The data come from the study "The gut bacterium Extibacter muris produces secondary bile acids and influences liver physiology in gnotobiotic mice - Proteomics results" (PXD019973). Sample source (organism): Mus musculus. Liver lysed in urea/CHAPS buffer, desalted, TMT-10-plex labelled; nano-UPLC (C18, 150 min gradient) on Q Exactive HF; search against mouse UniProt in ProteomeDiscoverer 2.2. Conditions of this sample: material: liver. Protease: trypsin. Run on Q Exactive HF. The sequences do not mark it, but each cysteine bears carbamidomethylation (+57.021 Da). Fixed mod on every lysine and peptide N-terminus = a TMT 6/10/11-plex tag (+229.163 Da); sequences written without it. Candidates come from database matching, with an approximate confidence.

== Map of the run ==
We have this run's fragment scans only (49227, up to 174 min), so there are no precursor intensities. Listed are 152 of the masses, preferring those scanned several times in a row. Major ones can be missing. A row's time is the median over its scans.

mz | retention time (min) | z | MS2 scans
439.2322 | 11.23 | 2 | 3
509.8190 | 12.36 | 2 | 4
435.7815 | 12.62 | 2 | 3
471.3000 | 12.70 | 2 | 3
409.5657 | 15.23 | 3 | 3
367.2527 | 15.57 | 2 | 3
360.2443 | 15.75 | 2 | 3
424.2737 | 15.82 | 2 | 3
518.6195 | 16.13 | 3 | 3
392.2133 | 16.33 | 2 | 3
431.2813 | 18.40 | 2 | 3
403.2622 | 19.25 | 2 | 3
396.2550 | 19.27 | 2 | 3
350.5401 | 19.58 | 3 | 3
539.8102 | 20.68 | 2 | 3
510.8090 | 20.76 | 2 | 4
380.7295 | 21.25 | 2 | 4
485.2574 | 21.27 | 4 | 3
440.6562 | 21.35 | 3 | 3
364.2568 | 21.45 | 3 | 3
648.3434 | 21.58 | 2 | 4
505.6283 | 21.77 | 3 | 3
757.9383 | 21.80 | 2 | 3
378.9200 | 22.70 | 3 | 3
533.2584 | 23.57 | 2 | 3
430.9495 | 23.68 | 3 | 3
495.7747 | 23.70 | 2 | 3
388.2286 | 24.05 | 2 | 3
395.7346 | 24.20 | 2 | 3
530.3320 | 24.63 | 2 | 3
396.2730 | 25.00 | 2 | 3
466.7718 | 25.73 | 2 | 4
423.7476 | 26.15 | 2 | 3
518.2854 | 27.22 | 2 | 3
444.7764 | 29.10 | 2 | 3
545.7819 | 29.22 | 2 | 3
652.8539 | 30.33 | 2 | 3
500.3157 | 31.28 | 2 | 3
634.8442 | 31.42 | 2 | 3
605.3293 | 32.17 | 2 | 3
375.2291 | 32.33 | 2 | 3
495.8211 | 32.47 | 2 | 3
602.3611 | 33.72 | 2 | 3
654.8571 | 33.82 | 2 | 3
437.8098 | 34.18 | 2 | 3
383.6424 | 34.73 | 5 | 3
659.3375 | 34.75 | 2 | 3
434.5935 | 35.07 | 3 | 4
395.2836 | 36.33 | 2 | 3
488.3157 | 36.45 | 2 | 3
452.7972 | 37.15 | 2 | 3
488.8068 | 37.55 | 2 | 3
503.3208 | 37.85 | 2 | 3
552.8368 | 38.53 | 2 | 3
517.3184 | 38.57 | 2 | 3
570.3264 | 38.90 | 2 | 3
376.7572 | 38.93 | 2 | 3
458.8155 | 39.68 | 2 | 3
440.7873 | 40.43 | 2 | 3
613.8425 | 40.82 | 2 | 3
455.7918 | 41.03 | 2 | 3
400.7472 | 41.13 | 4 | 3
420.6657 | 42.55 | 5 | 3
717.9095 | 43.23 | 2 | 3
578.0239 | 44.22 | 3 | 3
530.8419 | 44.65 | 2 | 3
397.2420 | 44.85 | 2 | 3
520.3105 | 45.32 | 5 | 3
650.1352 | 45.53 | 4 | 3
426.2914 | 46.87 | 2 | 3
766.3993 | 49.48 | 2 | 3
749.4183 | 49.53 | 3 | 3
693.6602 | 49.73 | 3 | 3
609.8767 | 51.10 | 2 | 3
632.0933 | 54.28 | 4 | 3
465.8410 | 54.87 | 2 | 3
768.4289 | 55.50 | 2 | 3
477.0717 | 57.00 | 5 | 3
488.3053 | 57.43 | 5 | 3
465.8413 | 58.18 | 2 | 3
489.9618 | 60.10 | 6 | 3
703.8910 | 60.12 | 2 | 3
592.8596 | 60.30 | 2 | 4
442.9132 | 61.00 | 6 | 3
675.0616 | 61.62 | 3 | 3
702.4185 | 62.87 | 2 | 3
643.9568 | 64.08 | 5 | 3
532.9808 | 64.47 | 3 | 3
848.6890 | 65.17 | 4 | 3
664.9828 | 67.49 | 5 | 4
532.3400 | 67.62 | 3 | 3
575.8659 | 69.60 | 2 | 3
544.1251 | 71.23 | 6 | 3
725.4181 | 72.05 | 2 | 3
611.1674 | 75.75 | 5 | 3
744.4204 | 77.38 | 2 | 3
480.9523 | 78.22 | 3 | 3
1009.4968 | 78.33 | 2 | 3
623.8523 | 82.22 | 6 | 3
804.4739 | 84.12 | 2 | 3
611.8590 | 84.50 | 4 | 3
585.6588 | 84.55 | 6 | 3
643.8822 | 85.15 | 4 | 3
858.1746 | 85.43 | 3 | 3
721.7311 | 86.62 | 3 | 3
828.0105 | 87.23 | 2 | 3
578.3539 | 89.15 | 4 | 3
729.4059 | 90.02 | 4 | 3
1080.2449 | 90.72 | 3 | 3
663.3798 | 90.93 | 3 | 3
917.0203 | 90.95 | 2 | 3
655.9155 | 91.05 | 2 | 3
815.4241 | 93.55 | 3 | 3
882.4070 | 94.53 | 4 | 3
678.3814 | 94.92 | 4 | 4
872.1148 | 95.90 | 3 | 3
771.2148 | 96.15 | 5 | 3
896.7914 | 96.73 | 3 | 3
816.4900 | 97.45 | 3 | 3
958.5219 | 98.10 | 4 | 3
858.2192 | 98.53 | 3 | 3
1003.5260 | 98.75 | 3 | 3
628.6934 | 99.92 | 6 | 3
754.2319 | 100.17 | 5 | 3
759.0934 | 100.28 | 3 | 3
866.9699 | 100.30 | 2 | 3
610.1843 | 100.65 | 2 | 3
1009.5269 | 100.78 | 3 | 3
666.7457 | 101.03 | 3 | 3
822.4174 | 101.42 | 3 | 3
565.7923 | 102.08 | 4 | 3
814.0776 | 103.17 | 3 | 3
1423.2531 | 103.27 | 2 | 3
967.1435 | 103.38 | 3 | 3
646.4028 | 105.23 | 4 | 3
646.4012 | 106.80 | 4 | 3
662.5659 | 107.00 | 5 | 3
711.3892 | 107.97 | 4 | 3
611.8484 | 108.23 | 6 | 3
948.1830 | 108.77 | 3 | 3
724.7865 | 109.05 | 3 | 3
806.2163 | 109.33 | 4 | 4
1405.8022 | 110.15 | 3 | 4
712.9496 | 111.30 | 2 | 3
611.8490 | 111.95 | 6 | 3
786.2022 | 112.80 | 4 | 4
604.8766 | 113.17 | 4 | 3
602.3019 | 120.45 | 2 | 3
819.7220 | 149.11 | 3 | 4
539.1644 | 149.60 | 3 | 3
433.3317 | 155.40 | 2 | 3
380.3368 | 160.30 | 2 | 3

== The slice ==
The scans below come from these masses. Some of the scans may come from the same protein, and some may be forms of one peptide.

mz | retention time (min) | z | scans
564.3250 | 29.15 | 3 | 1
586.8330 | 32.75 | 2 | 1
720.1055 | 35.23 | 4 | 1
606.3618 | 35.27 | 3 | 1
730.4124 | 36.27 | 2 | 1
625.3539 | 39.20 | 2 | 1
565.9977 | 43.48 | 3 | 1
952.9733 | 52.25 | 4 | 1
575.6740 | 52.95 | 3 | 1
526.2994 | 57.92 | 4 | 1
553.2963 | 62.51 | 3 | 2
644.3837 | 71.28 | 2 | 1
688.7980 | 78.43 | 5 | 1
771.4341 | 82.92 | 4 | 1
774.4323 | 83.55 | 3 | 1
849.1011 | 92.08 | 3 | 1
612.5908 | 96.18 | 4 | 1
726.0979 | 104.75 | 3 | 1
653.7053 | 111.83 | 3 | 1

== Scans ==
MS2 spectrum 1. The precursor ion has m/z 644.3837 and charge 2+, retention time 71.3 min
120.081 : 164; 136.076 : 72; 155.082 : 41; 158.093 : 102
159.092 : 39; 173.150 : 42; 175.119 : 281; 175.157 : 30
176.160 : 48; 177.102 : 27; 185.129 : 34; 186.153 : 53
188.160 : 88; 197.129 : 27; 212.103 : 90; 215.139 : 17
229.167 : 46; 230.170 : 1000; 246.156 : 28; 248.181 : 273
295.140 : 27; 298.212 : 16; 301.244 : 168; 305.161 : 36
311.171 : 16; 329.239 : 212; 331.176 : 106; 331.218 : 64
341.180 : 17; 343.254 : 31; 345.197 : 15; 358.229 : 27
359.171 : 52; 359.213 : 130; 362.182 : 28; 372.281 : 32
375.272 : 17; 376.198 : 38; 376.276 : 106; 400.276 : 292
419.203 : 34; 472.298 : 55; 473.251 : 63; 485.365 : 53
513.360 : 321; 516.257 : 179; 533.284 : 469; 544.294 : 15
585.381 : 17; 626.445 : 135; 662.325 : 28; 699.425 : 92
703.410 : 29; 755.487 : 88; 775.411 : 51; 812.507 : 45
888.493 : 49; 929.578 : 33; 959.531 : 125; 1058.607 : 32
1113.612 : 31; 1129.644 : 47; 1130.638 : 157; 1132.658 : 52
Assignment: VAIIEPGGFR (secure)
From: Retinol dehydrogenase 7 (Rdh7, O88451)
Identified fragments:
  120.08 imm. F
  155.08 int(PG)
  158.09 y1-NH3
  175.12 y1
  185.13 int(AI)
  212.10 int(PGG)
  230.17 cleaved tag
  298.21 int(AII)
  301.24 a1
  305.16 y2-NH3
  329.24 b1
  359.17 int(PGGF)
  362.18 y3-NH3
  372.28 a2
  400.28 b2
  419.20 y4-NH3
  485.37 a3
  513.36 b3
  516.26 y5-NH3
  533.28 y5
  626.45 b4
  662.33 y6
  755.49 b5
  775.41 y7
  888.49 y8
  959.53 y9

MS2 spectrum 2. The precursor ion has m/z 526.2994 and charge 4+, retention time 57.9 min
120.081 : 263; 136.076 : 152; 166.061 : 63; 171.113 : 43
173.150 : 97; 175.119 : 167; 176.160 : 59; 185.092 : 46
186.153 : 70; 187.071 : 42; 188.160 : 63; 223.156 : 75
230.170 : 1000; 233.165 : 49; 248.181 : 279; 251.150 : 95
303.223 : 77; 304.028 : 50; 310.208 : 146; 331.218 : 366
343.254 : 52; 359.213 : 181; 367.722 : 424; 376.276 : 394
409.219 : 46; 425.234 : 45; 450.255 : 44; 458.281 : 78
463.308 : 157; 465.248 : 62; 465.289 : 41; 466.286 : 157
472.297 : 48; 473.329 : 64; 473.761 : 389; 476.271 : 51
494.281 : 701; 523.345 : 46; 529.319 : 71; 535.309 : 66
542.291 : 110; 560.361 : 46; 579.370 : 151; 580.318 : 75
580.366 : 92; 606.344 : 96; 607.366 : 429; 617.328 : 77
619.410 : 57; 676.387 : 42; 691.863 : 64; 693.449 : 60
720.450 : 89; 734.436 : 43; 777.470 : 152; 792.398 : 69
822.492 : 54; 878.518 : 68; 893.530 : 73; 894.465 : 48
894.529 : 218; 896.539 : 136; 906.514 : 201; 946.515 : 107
Assignment: TYIIGELHPDDRSK (probable)
From: Cytochrome b5 (Cyb5a, P56395)
Identified fragments:
  136.08 imm. Y
  171.11 int(IG)
  187.07 int(GE)
  223.16 y2-H2O^2
  230.17 cleaved tag
  251.15 int(LH)
  303.22 a1
  310.21 y3^2
  331.22 b1
  367.72 y4^2
  376.28 y1
  425.23 y5^2
  463.31 y2
  465.25 y6-NH3^2
  466.29 a2
  473.76 y6^2
  476.27 b2-H2O
  494.28 b2
  542.29 y7^2
  579.37 a3
  607.37 b3
  619.41 y3
  691.86 y10^2
  720.45 b4
  734.44 y4
  777.47 b5
  878.52 a6
  906.51 b6
  946.52 y6

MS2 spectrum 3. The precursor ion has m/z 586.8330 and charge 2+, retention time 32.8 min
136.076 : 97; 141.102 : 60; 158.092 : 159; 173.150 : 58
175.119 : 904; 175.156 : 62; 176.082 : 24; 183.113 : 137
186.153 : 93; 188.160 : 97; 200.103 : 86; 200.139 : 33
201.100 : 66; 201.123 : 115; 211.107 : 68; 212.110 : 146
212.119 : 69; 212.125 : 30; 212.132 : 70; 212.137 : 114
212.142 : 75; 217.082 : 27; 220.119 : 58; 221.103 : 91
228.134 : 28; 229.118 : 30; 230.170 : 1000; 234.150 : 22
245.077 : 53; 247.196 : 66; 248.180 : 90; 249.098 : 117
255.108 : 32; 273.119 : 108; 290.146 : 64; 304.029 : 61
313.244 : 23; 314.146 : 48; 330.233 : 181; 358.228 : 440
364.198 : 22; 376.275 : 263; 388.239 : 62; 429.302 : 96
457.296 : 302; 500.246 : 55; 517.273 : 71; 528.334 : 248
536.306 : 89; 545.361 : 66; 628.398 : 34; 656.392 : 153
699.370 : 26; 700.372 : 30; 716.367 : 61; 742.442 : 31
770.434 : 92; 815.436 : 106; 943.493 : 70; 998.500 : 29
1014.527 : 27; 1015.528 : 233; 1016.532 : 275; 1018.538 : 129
Assignment: QVAQNLDR (secure)
From: Delta-1-pyrroline-5-carboxylate dehydrogenase, mitochondrial (Aldh4a1, Q8CHT0)
Identified fragments:
  158.09 y1-NH3
  175.12 y1
  230.17 cleaved tag
  273.12 y2-NH3
  290.15 y2
  314.15 int(AQN)
  330.23 a1
  358.23 b1
  429.30 a2
  457.30 b2
  500.25 y4-NH3
  517.27 y4
  528.33 b3
  628.40 a4
  656.39 b4
  716.37 y6
  742.44 a5
  770.43 b5
  815.44 y7

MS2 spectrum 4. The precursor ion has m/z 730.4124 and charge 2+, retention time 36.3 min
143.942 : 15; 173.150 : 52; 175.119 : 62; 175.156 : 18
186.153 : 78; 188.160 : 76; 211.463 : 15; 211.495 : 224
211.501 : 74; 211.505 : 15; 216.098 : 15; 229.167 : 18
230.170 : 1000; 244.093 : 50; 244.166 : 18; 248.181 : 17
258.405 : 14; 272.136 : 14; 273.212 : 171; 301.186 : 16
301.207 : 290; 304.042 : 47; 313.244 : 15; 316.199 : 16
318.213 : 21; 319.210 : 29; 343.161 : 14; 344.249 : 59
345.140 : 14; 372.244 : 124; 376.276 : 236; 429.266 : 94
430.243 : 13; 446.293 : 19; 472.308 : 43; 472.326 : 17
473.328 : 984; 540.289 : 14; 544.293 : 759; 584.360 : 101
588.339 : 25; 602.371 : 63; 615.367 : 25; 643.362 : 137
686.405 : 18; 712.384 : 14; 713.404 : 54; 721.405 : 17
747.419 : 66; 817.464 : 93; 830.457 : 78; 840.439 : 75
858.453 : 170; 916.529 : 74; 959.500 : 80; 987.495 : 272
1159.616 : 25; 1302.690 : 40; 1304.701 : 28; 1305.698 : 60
Assignment: AAGDVSQEPK (secure)
From: High mobility group nucleosome-binding domain-containing protein 5 (Hmgn5, Q9JL35)
Identified fragments:
  216.10 int(SQ)
  230.17 cleaved tag
  244.09 int(AGD)
  273.21 a1
  301.21 b1
  343.16 int(AGDV)
  344.25 a2
  345.14 int(SQE)
  372.24 b2
  376.28 y1
  429.27 b3
  473.33 y2
  544.29 b4
  584.36 y3-H2O
  602.37 y3
  615.37 a5
  643.36 b5
  712.38 b6-H2O
  713.40 y4-NH3
  721.41 parent-H2O^2
  817.46 y5
  830.46 a7
  840.44 b7-H2O
  858.45 b7
  916.53 y6
  959.50 a8
  987.50 b8
  1159.62 y9

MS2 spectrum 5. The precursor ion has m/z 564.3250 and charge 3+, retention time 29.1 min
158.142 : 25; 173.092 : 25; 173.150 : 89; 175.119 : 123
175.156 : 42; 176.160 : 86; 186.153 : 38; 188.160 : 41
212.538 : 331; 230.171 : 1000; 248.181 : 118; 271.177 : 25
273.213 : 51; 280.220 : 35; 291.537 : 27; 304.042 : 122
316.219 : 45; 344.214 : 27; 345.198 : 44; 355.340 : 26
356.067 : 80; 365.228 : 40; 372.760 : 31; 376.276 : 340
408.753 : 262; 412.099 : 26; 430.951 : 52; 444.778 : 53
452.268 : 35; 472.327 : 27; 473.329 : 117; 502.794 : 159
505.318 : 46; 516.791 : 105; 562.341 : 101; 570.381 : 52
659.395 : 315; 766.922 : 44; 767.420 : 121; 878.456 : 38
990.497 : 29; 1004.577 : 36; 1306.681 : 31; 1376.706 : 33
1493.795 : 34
Assignment: NKDSEPGEK (secure)
From: Swi5-dependent recombination DNA repair protein 1 homolog (Sfr1, Q8BP27)
Identified fragments:
  230.17 cleaved tag
  316.22 a1
  344.21 b1
  376.28 y1
  408.75 b3^2
  452.27 b4^2
  505.32 y2
  516.79 b5^2
  562.34 y3
  659.40 y4
  990.50 y7

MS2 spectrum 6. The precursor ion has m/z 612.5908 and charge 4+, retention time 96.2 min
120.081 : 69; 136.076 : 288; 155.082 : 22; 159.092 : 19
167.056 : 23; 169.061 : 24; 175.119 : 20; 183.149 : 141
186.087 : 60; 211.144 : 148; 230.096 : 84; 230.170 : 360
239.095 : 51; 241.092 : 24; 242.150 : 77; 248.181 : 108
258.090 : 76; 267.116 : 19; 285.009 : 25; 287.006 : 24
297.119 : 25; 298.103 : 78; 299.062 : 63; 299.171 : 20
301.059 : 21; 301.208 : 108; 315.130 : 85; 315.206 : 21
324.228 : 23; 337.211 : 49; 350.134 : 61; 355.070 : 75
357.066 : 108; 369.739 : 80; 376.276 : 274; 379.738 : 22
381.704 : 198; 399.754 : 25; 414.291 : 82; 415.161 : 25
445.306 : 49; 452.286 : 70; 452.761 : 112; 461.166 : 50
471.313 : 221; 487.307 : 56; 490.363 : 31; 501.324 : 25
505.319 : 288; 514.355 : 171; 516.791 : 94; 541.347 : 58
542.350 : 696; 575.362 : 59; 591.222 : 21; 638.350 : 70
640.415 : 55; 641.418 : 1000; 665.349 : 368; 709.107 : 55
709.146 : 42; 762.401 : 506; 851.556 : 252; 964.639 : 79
Assignment: AIGAVPLIQGEYMIPCEK (secure)
From: Cathepsin D (Ctsd, P18242)
Identified fragments:
  136.08 imm. Y
  183.15 int(PL-CO)
  186.09 int(QG)
  211.14 int(PL)
  230.10 int(PC-CO)
  230.17 cleaved tag
  242.15 int(IQ)
  258.09 int(PC)
  297.12 int(QGE-H2O)
  299.17 int(IQG)
  301.21 b1
  315.13 int(QGE)
  324.23 int(PLI)
  350.13 int(GEY)
  376.28 y1
  381.70 y4^2
  414.29 b2
  452.29 int(PLIQ)
  471.31 b3
  487.31 y2-H2O
  505.32 y2
  514.36 a4
  542.35 b4
  638.35 int(PLIQGE)
  641.42 b5
  665.35 y3
  762.40 y4
  851.56 b7
  964.64 b8

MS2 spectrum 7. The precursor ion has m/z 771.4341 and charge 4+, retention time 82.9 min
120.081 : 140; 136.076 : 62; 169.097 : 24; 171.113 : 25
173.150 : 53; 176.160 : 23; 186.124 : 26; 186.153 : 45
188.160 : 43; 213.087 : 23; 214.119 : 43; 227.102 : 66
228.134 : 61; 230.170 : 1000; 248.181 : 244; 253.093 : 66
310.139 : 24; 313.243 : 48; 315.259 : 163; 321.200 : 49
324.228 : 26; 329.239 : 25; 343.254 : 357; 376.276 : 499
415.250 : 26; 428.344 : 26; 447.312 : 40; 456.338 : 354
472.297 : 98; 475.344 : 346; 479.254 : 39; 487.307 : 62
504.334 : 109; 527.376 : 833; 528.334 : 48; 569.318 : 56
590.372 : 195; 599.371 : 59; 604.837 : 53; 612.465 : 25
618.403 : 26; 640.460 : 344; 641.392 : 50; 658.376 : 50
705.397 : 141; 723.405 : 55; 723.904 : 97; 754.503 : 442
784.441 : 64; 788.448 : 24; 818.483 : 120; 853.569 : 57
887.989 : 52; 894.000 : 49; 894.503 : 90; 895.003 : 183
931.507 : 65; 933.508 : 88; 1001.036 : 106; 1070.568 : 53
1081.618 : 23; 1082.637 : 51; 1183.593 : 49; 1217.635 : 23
Assignment: IIAINVNDPEAEKFHDIDDVK (secure)
From: Inorganic pyrophosphatase 2, mitochondrial (Ppa2, Q91VM9)
Identified fragments:
  120.08 imm. F
  186.12 int(NV-CO)
  213.09 int(DP)
  214.12 int(NV)
  227.10 int(PE)
  228.13 int(IN)
  230.17 cleaved tag
  253.09 int(HD)
  315.26 a1
  343.25 b1
  376.28 y1
  428.34 a2
  456.34 b2
  475.34 y2
  487.31 int(EK)
  527.38 b3
  590.37 y3
  612.47 a4
  640.46 b4
  705.40 y4
  754.50 b5
  784.44 int(PEAEK)
  818.48 y5
  853.57 b6
  887.99 y11^2
  931.51 int(PEAEKF)
  933.51 y6
  1001.04 y13^2
  1070.57 y7
  1082.64 b8
  1217.64 y8
Probable second peptide in the scan: AGGLATTGDKDILDIVPTEIHQK/4 at m/z 770.70, with b3 415.25, y2 504.33, b4 528.33, b5 599.37, y3 641.39, y7 1081.62

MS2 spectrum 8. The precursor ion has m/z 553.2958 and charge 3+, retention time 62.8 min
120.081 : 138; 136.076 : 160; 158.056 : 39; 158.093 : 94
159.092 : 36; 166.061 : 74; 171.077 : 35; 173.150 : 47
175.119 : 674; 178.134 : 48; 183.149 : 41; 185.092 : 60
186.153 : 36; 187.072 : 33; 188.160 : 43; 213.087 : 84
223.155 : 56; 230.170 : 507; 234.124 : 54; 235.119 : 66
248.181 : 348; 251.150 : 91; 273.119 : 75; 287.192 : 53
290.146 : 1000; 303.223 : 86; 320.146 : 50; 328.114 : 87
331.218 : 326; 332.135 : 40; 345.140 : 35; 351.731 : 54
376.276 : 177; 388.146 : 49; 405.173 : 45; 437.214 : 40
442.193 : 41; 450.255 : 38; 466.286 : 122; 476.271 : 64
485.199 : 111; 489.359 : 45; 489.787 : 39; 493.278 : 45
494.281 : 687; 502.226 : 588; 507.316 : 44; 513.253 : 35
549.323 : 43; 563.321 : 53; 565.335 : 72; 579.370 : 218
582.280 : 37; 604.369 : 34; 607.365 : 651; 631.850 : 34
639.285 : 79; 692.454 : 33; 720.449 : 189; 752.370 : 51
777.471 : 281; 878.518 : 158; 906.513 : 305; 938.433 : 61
Against scan 2, the neutral mass is about 444.30 Da lighter. Shared peaks include that scan's b1, b2, b3, b4, b5 and b6. Moved by the same mass, divided by the ion's charge: scan 2's y7^2 to 320.15 (y5^2 here).
Assignment: TYIIGELHPDDR (secure)
From: Cytochrome b5 (Cyb5a, P56395)
Identified fragments:
  136.08 imm. Y
  158.09 y1-NH3
  175.12 y1
  185.09 int(PD-CO)
  187.07 int(GE)
  213.09 int(PD)
  223.16 int(LH-CO)
  230.17 cleaved tag
  235.12 int(HP)
  251.15 int(LH)
  273.12 y2-NH3
  290.15 y2
  303.22 a1
  320.15 y5^2
  328.11 int(PDD)
  331.22 b1
  388.15 y3-NH3
  405.17 y3
  437.21 int(GELH)
  466.29 a2
  476.27 b2-H2O
  485.20 y4-NH3
  494.28 b2
  502.23 y4
  579.37 a3
  607.37 b3
  639.29 y5
  692.45 a4
  720.45 b4
  752.37 y6
  777.47 b5
  878.52 a6
  906.51 b6
  938.43 y8

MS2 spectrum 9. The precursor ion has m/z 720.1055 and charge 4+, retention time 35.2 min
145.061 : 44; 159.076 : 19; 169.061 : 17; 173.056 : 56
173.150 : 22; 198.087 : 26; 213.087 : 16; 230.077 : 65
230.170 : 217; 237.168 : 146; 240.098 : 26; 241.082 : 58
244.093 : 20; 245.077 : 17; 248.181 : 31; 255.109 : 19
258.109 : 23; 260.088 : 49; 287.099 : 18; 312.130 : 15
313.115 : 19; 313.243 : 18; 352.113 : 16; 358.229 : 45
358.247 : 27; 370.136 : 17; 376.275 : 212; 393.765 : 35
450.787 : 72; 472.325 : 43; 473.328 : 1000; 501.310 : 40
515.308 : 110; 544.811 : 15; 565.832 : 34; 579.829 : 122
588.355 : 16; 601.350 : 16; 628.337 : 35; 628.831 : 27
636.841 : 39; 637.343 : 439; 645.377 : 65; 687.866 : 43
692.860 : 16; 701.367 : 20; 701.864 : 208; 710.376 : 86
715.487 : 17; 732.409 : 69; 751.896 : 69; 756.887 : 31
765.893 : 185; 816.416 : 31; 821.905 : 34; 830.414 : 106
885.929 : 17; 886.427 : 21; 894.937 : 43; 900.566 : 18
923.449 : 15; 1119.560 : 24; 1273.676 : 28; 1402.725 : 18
Assignment: QKANEEDEQEEGGDGASGDPK (secure)
From: 28 kDa heat- and acid-stable phosphoprotein (Pdap1, Q3UHX2)
Identified fragments:
  145.06 int(SG)
  159.08 int(AS)
  173.06 int(GD)
  213.09 int(DP)
  230.08 int(GGD)
  230.17 cleaved tag
  237.17 y2^2
  240.10 int(EQ-H2O)
  244.09 int(NE)
  245.08 int(ED)
  258.11 int(EQ)
  260.09 int(SGD)
  287.10 int(GGDG)
  358.23 b1
  358.25 b2^2
  376.28 y1
  393.77 b3^2
  450.79 b4^2
  473.33 y2
  515.31 b5^2
  579.83 b6^2
  588.36 y3
  628.34 b7-H2O^2
  628.83 b7-NH3^2
  637.34 b7^2
  645.38 y4
  692.86 b8-H2O^2
  701.86 b8^2
  715.49 b2
  732.41 y5
  756.89 b9-H2O^2
  765.89 b9^2
  821.91 b10-NH3^2
  830.41 b10^2
  885.93 b11-H2O^2
  886.43 b11-NH3^2
  894.94 b11^2
  900.57 b4
  923.45 b12^2
  1273.68 b7
  1402.73 b8

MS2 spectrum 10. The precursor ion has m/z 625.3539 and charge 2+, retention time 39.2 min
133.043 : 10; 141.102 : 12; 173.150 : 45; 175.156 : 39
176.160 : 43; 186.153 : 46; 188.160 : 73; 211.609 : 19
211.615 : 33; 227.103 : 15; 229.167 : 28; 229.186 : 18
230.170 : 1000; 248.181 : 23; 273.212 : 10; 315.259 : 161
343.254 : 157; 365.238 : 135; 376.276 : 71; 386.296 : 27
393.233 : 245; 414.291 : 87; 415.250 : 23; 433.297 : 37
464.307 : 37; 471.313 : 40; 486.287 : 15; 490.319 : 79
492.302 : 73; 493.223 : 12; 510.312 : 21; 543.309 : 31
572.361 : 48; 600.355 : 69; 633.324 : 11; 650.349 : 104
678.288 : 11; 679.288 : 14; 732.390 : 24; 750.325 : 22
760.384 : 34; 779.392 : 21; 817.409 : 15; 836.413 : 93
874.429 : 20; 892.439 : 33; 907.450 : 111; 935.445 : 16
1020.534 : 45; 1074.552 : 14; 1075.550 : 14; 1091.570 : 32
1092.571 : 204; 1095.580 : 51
Assignment: LAGECGGK (secure)
From: Delta-1-pyrroline-5-carboxylate dehydrogenase, mitochondrial (Aldh4a1, Q8CHT0)
Identified fragments:
  133.04 imm. C(cam)
  230.17 cleaved tag
  315.26 a1
  343.25 b1
  376.28 y1
  386.30 a2
  414.29 b2
  433.30 y2
  471.31 b3
  490.32 y3
  572.36 a4
  600.36 b4
  633.32 y4-NH3
  650.35 y4
  732.39 a5
  760.38 b5
  779.39 y5
  817.41 b6
  836.41 y6
  874.43 b7
  907.45 y7

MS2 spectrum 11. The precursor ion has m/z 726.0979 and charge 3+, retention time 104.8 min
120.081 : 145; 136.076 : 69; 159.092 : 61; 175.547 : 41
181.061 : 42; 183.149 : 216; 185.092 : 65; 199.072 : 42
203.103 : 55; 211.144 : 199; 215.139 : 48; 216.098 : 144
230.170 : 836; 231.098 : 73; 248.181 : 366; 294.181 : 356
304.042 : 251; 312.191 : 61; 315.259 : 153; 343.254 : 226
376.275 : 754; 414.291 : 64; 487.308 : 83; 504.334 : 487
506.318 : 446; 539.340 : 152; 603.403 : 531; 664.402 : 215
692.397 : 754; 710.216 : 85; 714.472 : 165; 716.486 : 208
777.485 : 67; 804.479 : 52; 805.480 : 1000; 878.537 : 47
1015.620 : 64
Assignment: IYWLPLTESQIVQK (secure)
From: Apoptotic chromatin condensation inducer in the nucleus (Acin1, Q9JIX8)
Identified fragments:
  136.08 imm. Y
  159.09 imm. W
  183.15 int(LP-CO)
  203.10 int(TE-CO)
  211.14 int(LP)
  215.14 int(LT)
  216.10 int(SQ)
  230.17 cleaved tag
  231.10 int(TE)
  294.18 int(PLT-H2O)
  312.19 int(PLT)
  315.26 a1
  343.25 b1
  376.28 y1
  487.31 y2-NH3
  504.33 y2
  506.32 b2
  603.40 y3
  664.40 a3
  692.40 b3
  716.49 y4
  777.49 a4
  805.48 b4
  1015.62 b6

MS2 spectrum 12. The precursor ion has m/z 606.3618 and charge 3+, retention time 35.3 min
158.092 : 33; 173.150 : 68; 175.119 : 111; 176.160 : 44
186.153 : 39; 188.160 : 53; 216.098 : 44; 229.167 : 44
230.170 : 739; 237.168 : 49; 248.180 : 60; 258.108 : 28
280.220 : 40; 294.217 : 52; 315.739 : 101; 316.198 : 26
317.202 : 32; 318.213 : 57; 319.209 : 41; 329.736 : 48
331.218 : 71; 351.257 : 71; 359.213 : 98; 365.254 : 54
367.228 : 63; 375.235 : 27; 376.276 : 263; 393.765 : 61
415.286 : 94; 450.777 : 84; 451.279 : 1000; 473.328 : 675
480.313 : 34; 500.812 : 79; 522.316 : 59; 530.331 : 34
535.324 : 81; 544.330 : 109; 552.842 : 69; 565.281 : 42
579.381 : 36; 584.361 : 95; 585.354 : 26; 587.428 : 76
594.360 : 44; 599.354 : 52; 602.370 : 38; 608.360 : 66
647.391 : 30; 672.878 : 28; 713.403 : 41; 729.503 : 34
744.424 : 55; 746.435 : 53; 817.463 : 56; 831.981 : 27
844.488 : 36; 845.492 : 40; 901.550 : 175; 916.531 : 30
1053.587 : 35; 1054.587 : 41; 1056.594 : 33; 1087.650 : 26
Compared with scan 4, the neutral mass is about 357.25 Da heavier. The peaks in common include scan 4's y1, y2, y3, y5 and y6. Shifted by that mass: scan 4's b2 to 729.50 (b3 here), b4 to 901.55 (b5 here).
Assignment: KAAGDVSQEPK (secure)
From: High mobility group nucleosome-binding domain-containing protein 5 (Hmgn5, Q9JL35)
Identified fragments:
  216.10 int(SQ)
  230.17 cleaved tag
  237.17 y2^2
  258.11 int(QE)
  294.22 b1^2
  329.74 b2^2
  365.25 b3^2
  376.28 y1
  393.77 b4^2
  451.28 b5^2
  473.33 y2
  500.81 b6^2
  535.32 b7-H2O^2
  544.33 b7^2
  584.36 y3-H2O
  587.43 b1
  599.35 b8-H2O^2
  602.37 y3
  608.36 b8^2
  672.88 b9^2
  713.40 y4-NH3
  729.50 b3
  817.46 y5
  901.55 b5
  916.53 y6
  1087.65 b7

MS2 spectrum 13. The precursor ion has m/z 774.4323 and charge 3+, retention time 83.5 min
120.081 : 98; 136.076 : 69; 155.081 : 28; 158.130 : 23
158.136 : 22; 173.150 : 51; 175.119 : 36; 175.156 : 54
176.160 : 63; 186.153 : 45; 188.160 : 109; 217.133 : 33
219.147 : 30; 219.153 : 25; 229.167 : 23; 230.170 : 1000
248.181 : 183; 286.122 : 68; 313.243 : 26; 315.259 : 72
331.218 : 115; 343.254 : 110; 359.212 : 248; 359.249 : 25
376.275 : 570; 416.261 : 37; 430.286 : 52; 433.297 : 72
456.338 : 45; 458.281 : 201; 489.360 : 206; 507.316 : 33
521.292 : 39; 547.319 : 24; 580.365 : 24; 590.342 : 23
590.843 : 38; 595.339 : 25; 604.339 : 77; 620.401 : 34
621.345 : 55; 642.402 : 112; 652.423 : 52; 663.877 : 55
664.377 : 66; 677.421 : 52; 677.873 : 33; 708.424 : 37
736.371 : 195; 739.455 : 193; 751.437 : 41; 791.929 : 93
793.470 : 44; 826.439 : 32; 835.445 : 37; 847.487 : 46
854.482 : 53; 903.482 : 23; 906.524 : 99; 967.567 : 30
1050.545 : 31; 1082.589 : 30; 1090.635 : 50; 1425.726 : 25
Assignment: EVYDKNFLDSYIK (probable)
From: Retinol dehydrogenase 7 (Rdh7, O88451)
Identified fragments:
  120.08 imm. F
  136.08 imm. Y
  230.17 cleaved tag
  331.22 a1
  359.21 b1
  359.25 y1-NH3
  376.28 y1
  430.29 a2
  458.28 b2
  489.36 y2
  547.32 b5^2
  595.34 b6-H2O^2
  604.34 b6^2
  621.35 b3
  652.42 y3
  677.87 b7^2
  736.37 b4
  739.46 y4
  791.93 b9^2
  793.47 y9^2
  826.44 b10-H2O^2
  835.45 b10^2
  854.48 y5
  967.57 y6
Probable second peptide in the scan: LLADPTGAFGK/2 at m/z 774.46, with y2 433.30, b2 456.34, y3 580.37, b4 642.40, y5 708.42, y7 906.52

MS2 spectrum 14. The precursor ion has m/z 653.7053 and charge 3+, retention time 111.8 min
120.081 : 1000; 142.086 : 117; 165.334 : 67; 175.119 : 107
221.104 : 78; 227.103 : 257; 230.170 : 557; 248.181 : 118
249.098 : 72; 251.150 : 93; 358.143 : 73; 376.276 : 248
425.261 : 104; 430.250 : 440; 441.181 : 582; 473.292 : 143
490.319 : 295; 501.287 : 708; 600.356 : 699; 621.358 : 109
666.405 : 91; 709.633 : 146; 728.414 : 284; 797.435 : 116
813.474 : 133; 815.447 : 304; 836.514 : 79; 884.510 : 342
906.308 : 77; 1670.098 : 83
Assignment: AEAVQSFLAFIQHLR (secure)
From: Microsomal triglyceride transfer protein large subunit (Mttp, O08601)
Identified fragments:
  120.08 imm. F
  175.12 y1
  230.17 cleaved tag
  251.15 int(HL)
  425.26 y3
  430.25 b2
  473.29 a3
  501.29 b3
  600.36 b4
  666.41 y5
  728.41 b5
  797.44 b6-H2O
  813.47 y6
  815.45 b6
  884.51 y7

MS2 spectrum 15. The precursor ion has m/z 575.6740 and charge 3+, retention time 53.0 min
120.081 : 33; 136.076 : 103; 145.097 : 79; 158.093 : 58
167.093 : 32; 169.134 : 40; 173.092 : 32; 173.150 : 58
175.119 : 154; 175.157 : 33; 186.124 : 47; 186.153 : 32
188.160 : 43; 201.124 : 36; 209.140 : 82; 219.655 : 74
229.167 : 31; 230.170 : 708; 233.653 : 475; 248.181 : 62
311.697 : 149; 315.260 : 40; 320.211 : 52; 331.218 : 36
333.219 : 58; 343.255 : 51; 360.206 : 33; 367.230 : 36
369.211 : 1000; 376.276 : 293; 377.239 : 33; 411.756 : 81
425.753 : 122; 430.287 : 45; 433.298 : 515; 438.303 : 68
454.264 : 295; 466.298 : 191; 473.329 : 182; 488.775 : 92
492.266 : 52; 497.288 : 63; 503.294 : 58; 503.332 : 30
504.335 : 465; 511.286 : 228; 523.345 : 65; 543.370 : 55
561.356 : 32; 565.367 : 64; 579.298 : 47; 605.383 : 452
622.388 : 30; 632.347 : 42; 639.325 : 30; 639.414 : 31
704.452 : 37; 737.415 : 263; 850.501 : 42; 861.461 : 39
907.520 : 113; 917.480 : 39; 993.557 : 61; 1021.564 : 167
Assignment: HVRDLGNVTAGK (favoured)
Identified fragments:
  145.10 int(TA-CO)
  173.09 int(TA)
  233.65 b2^2
  311.70 b3^2
  360.21 b4-H2O^2
  367.23 b1
  369.21 b4^2
  376.28 y1
  425.75 b5^2
  433.30 y2
  438.30 a2
  454.26 b6^2
  466.30 b2
  504.34 y3
  511.29 b7^2
  605.38 y4
  622.39 b3
  704.45 y5
  737.42 b4
  850.50 b5
  907.52 b6
  1021.56 b7

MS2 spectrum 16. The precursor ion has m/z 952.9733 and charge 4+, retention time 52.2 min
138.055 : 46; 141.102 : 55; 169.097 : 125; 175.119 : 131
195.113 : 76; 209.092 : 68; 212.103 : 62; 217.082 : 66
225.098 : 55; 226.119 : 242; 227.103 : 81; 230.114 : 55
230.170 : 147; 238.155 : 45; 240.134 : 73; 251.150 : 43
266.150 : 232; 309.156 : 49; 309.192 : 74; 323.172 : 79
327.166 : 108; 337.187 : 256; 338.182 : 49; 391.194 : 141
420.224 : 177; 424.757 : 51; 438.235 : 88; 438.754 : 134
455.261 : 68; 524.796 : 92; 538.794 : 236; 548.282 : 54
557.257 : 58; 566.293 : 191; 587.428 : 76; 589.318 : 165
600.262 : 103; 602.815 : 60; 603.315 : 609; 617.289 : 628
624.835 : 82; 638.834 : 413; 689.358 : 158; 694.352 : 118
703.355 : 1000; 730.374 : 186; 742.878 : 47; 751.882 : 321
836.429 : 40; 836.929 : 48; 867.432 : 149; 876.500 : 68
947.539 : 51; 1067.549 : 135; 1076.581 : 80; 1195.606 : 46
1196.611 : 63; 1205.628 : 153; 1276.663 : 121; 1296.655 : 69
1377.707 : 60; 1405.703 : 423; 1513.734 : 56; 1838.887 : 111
Assignment: KCEAEEAEPPAATQPQTSETQISHLPESER (secure)
From: a variant or close relative of Apoptotic chromatin condensation inducer in the nucleus (Acin1, Q9JIX8)
Identified fragments:
  141.10 int(PA-CO)
  169.10 int(PA)
  175.12 y1
  195.11 int(PP)
  209.09 int(EP-H2O)
  212.10 int(TQ-H2O)
  217.08 int(SE)
  225.10 int(SH)
  226.12 int(QP)
  227.10 int(EP)
  230.11 int(TQ)
  230.17 cleaved tag
  240.13 int(PAA)
  251.15 int(HL)
  266.15 int(PPA)
  309.16 int(TQP-H2O)
  327.17 int(TQP)
  337.19 int(PPAA)
  338.18 int(ISH)
  391.19 y3
  438.24 int(PPAAT)
  438.75 b3^2
  538.79 b5^2
  566.29 int(PPAATQ)
  587.43 b1
  600.26 y5-NH3
  603.32 b6^2
  617.29 y5
  638.83 b7^2
  694.35 b8-H2O^2
  703.36 b8^2
  730.37 y6
  742.88 b9-H2O^2
  751.88 b9^2
  867.43 y7
  876.50 b3
  947.54 b4
  1067.55 y9
  1076.58 b5
  1195.61 y10
  1196.61 y10+i
  1205.63 b6
  1276.66 b7
  1296.66 y11
  1377.71 a8
  1405.70 b8
  1838.89 y16

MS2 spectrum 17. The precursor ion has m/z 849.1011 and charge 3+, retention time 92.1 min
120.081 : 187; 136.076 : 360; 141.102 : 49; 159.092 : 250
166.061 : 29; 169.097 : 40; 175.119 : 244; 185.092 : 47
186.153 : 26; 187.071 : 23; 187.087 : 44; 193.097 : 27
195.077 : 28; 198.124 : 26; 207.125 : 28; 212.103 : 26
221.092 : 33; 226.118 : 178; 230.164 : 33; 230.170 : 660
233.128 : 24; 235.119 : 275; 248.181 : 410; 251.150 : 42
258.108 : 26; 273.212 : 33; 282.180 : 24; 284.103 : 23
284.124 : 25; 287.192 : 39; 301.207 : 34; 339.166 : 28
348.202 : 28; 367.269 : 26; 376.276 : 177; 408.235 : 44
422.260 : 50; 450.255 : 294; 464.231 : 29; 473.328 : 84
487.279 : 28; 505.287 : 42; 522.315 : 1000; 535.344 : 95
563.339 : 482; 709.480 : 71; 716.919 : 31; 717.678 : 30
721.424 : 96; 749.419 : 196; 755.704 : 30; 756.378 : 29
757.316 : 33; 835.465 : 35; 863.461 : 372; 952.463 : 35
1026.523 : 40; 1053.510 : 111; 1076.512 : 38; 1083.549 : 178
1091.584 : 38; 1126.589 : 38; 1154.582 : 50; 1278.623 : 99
Assignment: GYIWNYGALPQTWEDPHLR (secure)
From: Inorganic pyrophosphatase 2, mitochondrial (Ppa2, Q91VM9)
Identified fragments:
  136.08 imm. Y
  159.09 imm. W
  175.12 y1
  193.10 int(YG-CO)
  198.12 int(PQ-CO)
  207.13 int(PH-CO)
  221.09 int(YG)
  226.12 int(PQ)
  230.17 cleaved tag
  235.12 int(PH)
  251.15 int(HL)
  282.18 int(ALP)
  287.19 b1
  348.20 int(PHL)
  408.24 y3-NH3
  422.26 a2
  450.26 b2
  505.29 y4-NH3
  522.32 y4
  535.34 a3
  563.34 b3
  721.42 a4
  749.42 b4
  757.32 int(PQTWED)
  835.47 a5
  863.46 b5
  952.46 y7
  1026.52 b6
  1053.51 y8
  1083.55 b7
  1126.59 a8
  1154.58 b8
  1278.62 y10

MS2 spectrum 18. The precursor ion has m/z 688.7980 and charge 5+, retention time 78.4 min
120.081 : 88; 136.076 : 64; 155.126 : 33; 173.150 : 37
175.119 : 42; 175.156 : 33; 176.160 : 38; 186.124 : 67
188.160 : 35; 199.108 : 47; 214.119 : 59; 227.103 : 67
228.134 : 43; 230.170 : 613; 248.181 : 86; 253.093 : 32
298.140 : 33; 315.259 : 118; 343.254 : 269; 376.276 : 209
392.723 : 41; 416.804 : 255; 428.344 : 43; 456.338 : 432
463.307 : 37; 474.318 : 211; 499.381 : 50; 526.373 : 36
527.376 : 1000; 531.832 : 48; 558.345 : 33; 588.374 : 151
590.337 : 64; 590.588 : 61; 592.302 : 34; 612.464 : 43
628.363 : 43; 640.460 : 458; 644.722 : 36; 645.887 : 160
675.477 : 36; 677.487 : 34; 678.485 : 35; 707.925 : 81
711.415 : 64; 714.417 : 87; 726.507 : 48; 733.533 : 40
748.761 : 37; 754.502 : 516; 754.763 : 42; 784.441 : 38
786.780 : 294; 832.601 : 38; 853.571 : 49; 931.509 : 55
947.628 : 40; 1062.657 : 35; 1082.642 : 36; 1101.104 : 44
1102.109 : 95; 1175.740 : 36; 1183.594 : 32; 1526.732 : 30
Compared with scan 7, this peptide measures about 357.25 Da heavier. Recurring here: scan 7's b1, b2, b3, b4, b5, b6, b8 and y1. Shifted by that mass: scan 7's y2 to 832.60 (y3 here), y3 to 947.63 (y4 here), y4 to 1062.66 (y5 here), y5 to 1175.74 (y6 here).
Assignment: IIAINVNDPEAEKFHDIDDVKK (secure)
From: Inorganic pyrophosphatase 2, mitochondrial (Ppa2, Q91VM9)
Identified fragments:
  120.08 imm. F
  186.12 int(NV-CO)
  199.11 int(PE-CO)
  214.12 int(NV)
  227.10 int(PE)
  228.13 int(IN)
  230.17 cleaved tag
  253.09 int(HD)
  298.14 int(PEA)
  315.26 a1
  343.25 b1
  376.28 y1
  416.80 y3^2
  428.34 a2
  456.34 b2
  474.32 y4^2
  499.38 a3
  527.38 b3
  531.83 y5^2
  558.35 int(AEK)
  588.37 y6^2
  612.46 a4
  640.46 b4
  644.72 y10^3
  645.89 y7^2
  711.42 y12^3
  714.42 y8^2
  726.51 a5
  733.53 y2
  754.50 b5
  784.44 int(PEAEK)
  786.78 y14^3
  832.60 y3
  853.57 b6
  931.51 int(PEAEKF)
  947.63 y4
  1062.66 y5
  1082.64 b8
  1175.74 y6

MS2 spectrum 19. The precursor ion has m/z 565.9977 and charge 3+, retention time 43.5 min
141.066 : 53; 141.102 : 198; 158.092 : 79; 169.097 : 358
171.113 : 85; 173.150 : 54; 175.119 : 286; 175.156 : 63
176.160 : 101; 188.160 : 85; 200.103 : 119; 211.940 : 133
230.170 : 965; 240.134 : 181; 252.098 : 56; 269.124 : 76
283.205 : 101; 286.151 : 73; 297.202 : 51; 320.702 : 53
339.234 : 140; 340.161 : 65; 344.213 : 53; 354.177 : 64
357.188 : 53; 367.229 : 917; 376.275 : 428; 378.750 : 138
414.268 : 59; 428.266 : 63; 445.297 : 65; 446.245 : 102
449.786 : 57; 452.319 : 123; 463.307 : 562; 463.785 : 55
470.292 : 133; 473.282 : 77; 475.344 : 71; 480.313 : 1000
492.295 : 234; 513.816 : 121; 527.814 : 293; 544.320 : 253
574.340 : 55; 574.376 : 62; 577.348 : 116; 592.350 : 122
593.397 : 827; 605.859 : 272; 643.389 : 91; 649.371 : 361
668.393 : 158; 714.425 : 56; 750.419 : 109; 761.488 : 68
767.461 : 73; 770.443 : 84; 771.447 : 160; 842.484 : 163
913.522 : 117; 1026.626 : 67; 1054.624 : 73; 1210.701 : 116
Assignment: HLIPAANTGESK (secure)
From: 14-3-3 protein epsilon (Ywhae, P62259)
Identified fragments:
  141.10 int(PA-CO)
  169.10 int(PA)
  230.17 cleaved tag
  240.13 int(PAA)
  297.20 b3^2
  339.23 a1
  354.18 int(PAAN)
  367.23 b1
  376.28 y1
  445.30 y2-H2O
  452.32 a2
  463.31 y2
  480.31 b2
  574.34 y3-H2O
  592.35 y3
  593.40 b3
  649.37 y4
  750.42 y5
  761.49 b5

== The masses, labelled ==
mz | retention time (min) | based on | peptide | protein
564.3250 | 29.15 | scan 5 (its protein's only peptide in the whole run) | NKDSEPGEK | Sfr1 (rests on one peptide)
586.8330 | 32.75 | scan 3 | QVAQNLDR | Aldh4a1
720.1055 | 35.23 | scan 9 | QKANEEDEQEEGGDGASGDPK | Pdap1
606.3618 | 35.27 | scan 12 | KAAGDVSQEPK | Hmgn5
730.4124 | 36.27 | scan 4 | AAGDVSQEPK | Hmgn5
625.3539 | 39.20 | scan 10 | LAGECGGK | Aldh4a1
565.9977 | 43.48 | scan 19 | HLIPAANTGESK | Ywhae
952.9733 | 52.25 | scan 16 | KCEAEEAEPPAATQPQTSETQISHLPESER | a variant or close relative of Acin1
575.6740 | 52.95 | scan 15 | HVRDLGNVTAGK (uncertain) | -
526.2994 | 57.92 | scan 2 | TYIIGELHPDDRSK | Cyb5a
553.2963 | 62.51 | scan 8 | TYIIGELHPDDR | Cyb5a
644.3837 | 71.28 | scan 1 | VAIIEPGGFR | Rdh7
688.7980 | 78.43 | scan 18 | IIAINVNDPEAEKFHDIDDVKK | Ppa2
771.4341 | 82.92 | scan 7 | IIAINVNDPEAEKFHDIDDVK | Ppa2
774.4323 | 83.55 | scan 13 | EVYDKNFLDSYIK | Rdh7
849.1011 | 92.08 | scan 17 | GYIWNYGALPQTWEDPHLR | Ppa2
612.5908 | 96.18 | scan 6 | AIGAVPLIQGEYMIPCEK | Ctsd
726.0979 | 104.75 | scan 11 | IYWLPLTESQIVQK | Acin1
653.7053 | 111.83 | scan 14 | AEAVQSFLAFIQHLR | Mttp

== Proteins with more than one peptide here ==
- Scans 1 and 13: 2 peptides of Retinol dehydrogenase 7 (Rdh7, O88451). These scans cover residues 200-209 and 235-247 of its 316 residues.
- Scans 2 and 8: 2 peptides of Cytochrome b5 (Cyb5a, P56395). These scans cover residues 78-91 of its 134 residues.
- Scans 3 and 10: 2 peptides of Delta-1-pyrroline-5-carboxylate dehydrogenase, mitochondrial (Aldh4a1, Q8CHT0). These scans cover residues 296-303 and 310-317 of its 562 residues.
- Scans 4 and 12: 2 peptides of High mobility group nucleosome-binding domain-containing protein 5 (Hmgn5, Q9JL35). These scans cover residues 5-15 of its 406 residues.
- Scans 7, 17 and 18: 3 peptides of Inorganic pyrophosphatase 2, mitochondrial (Ppa2, Q91VM9). These scans cover residues 132-150 and 199-220 of its 330 residues.
- Scans 11 and 16: 2 peptides of Apoptotic chromatin condensation inducer in the nucleus (Acin1, Q9JIX8) or of its close relatives.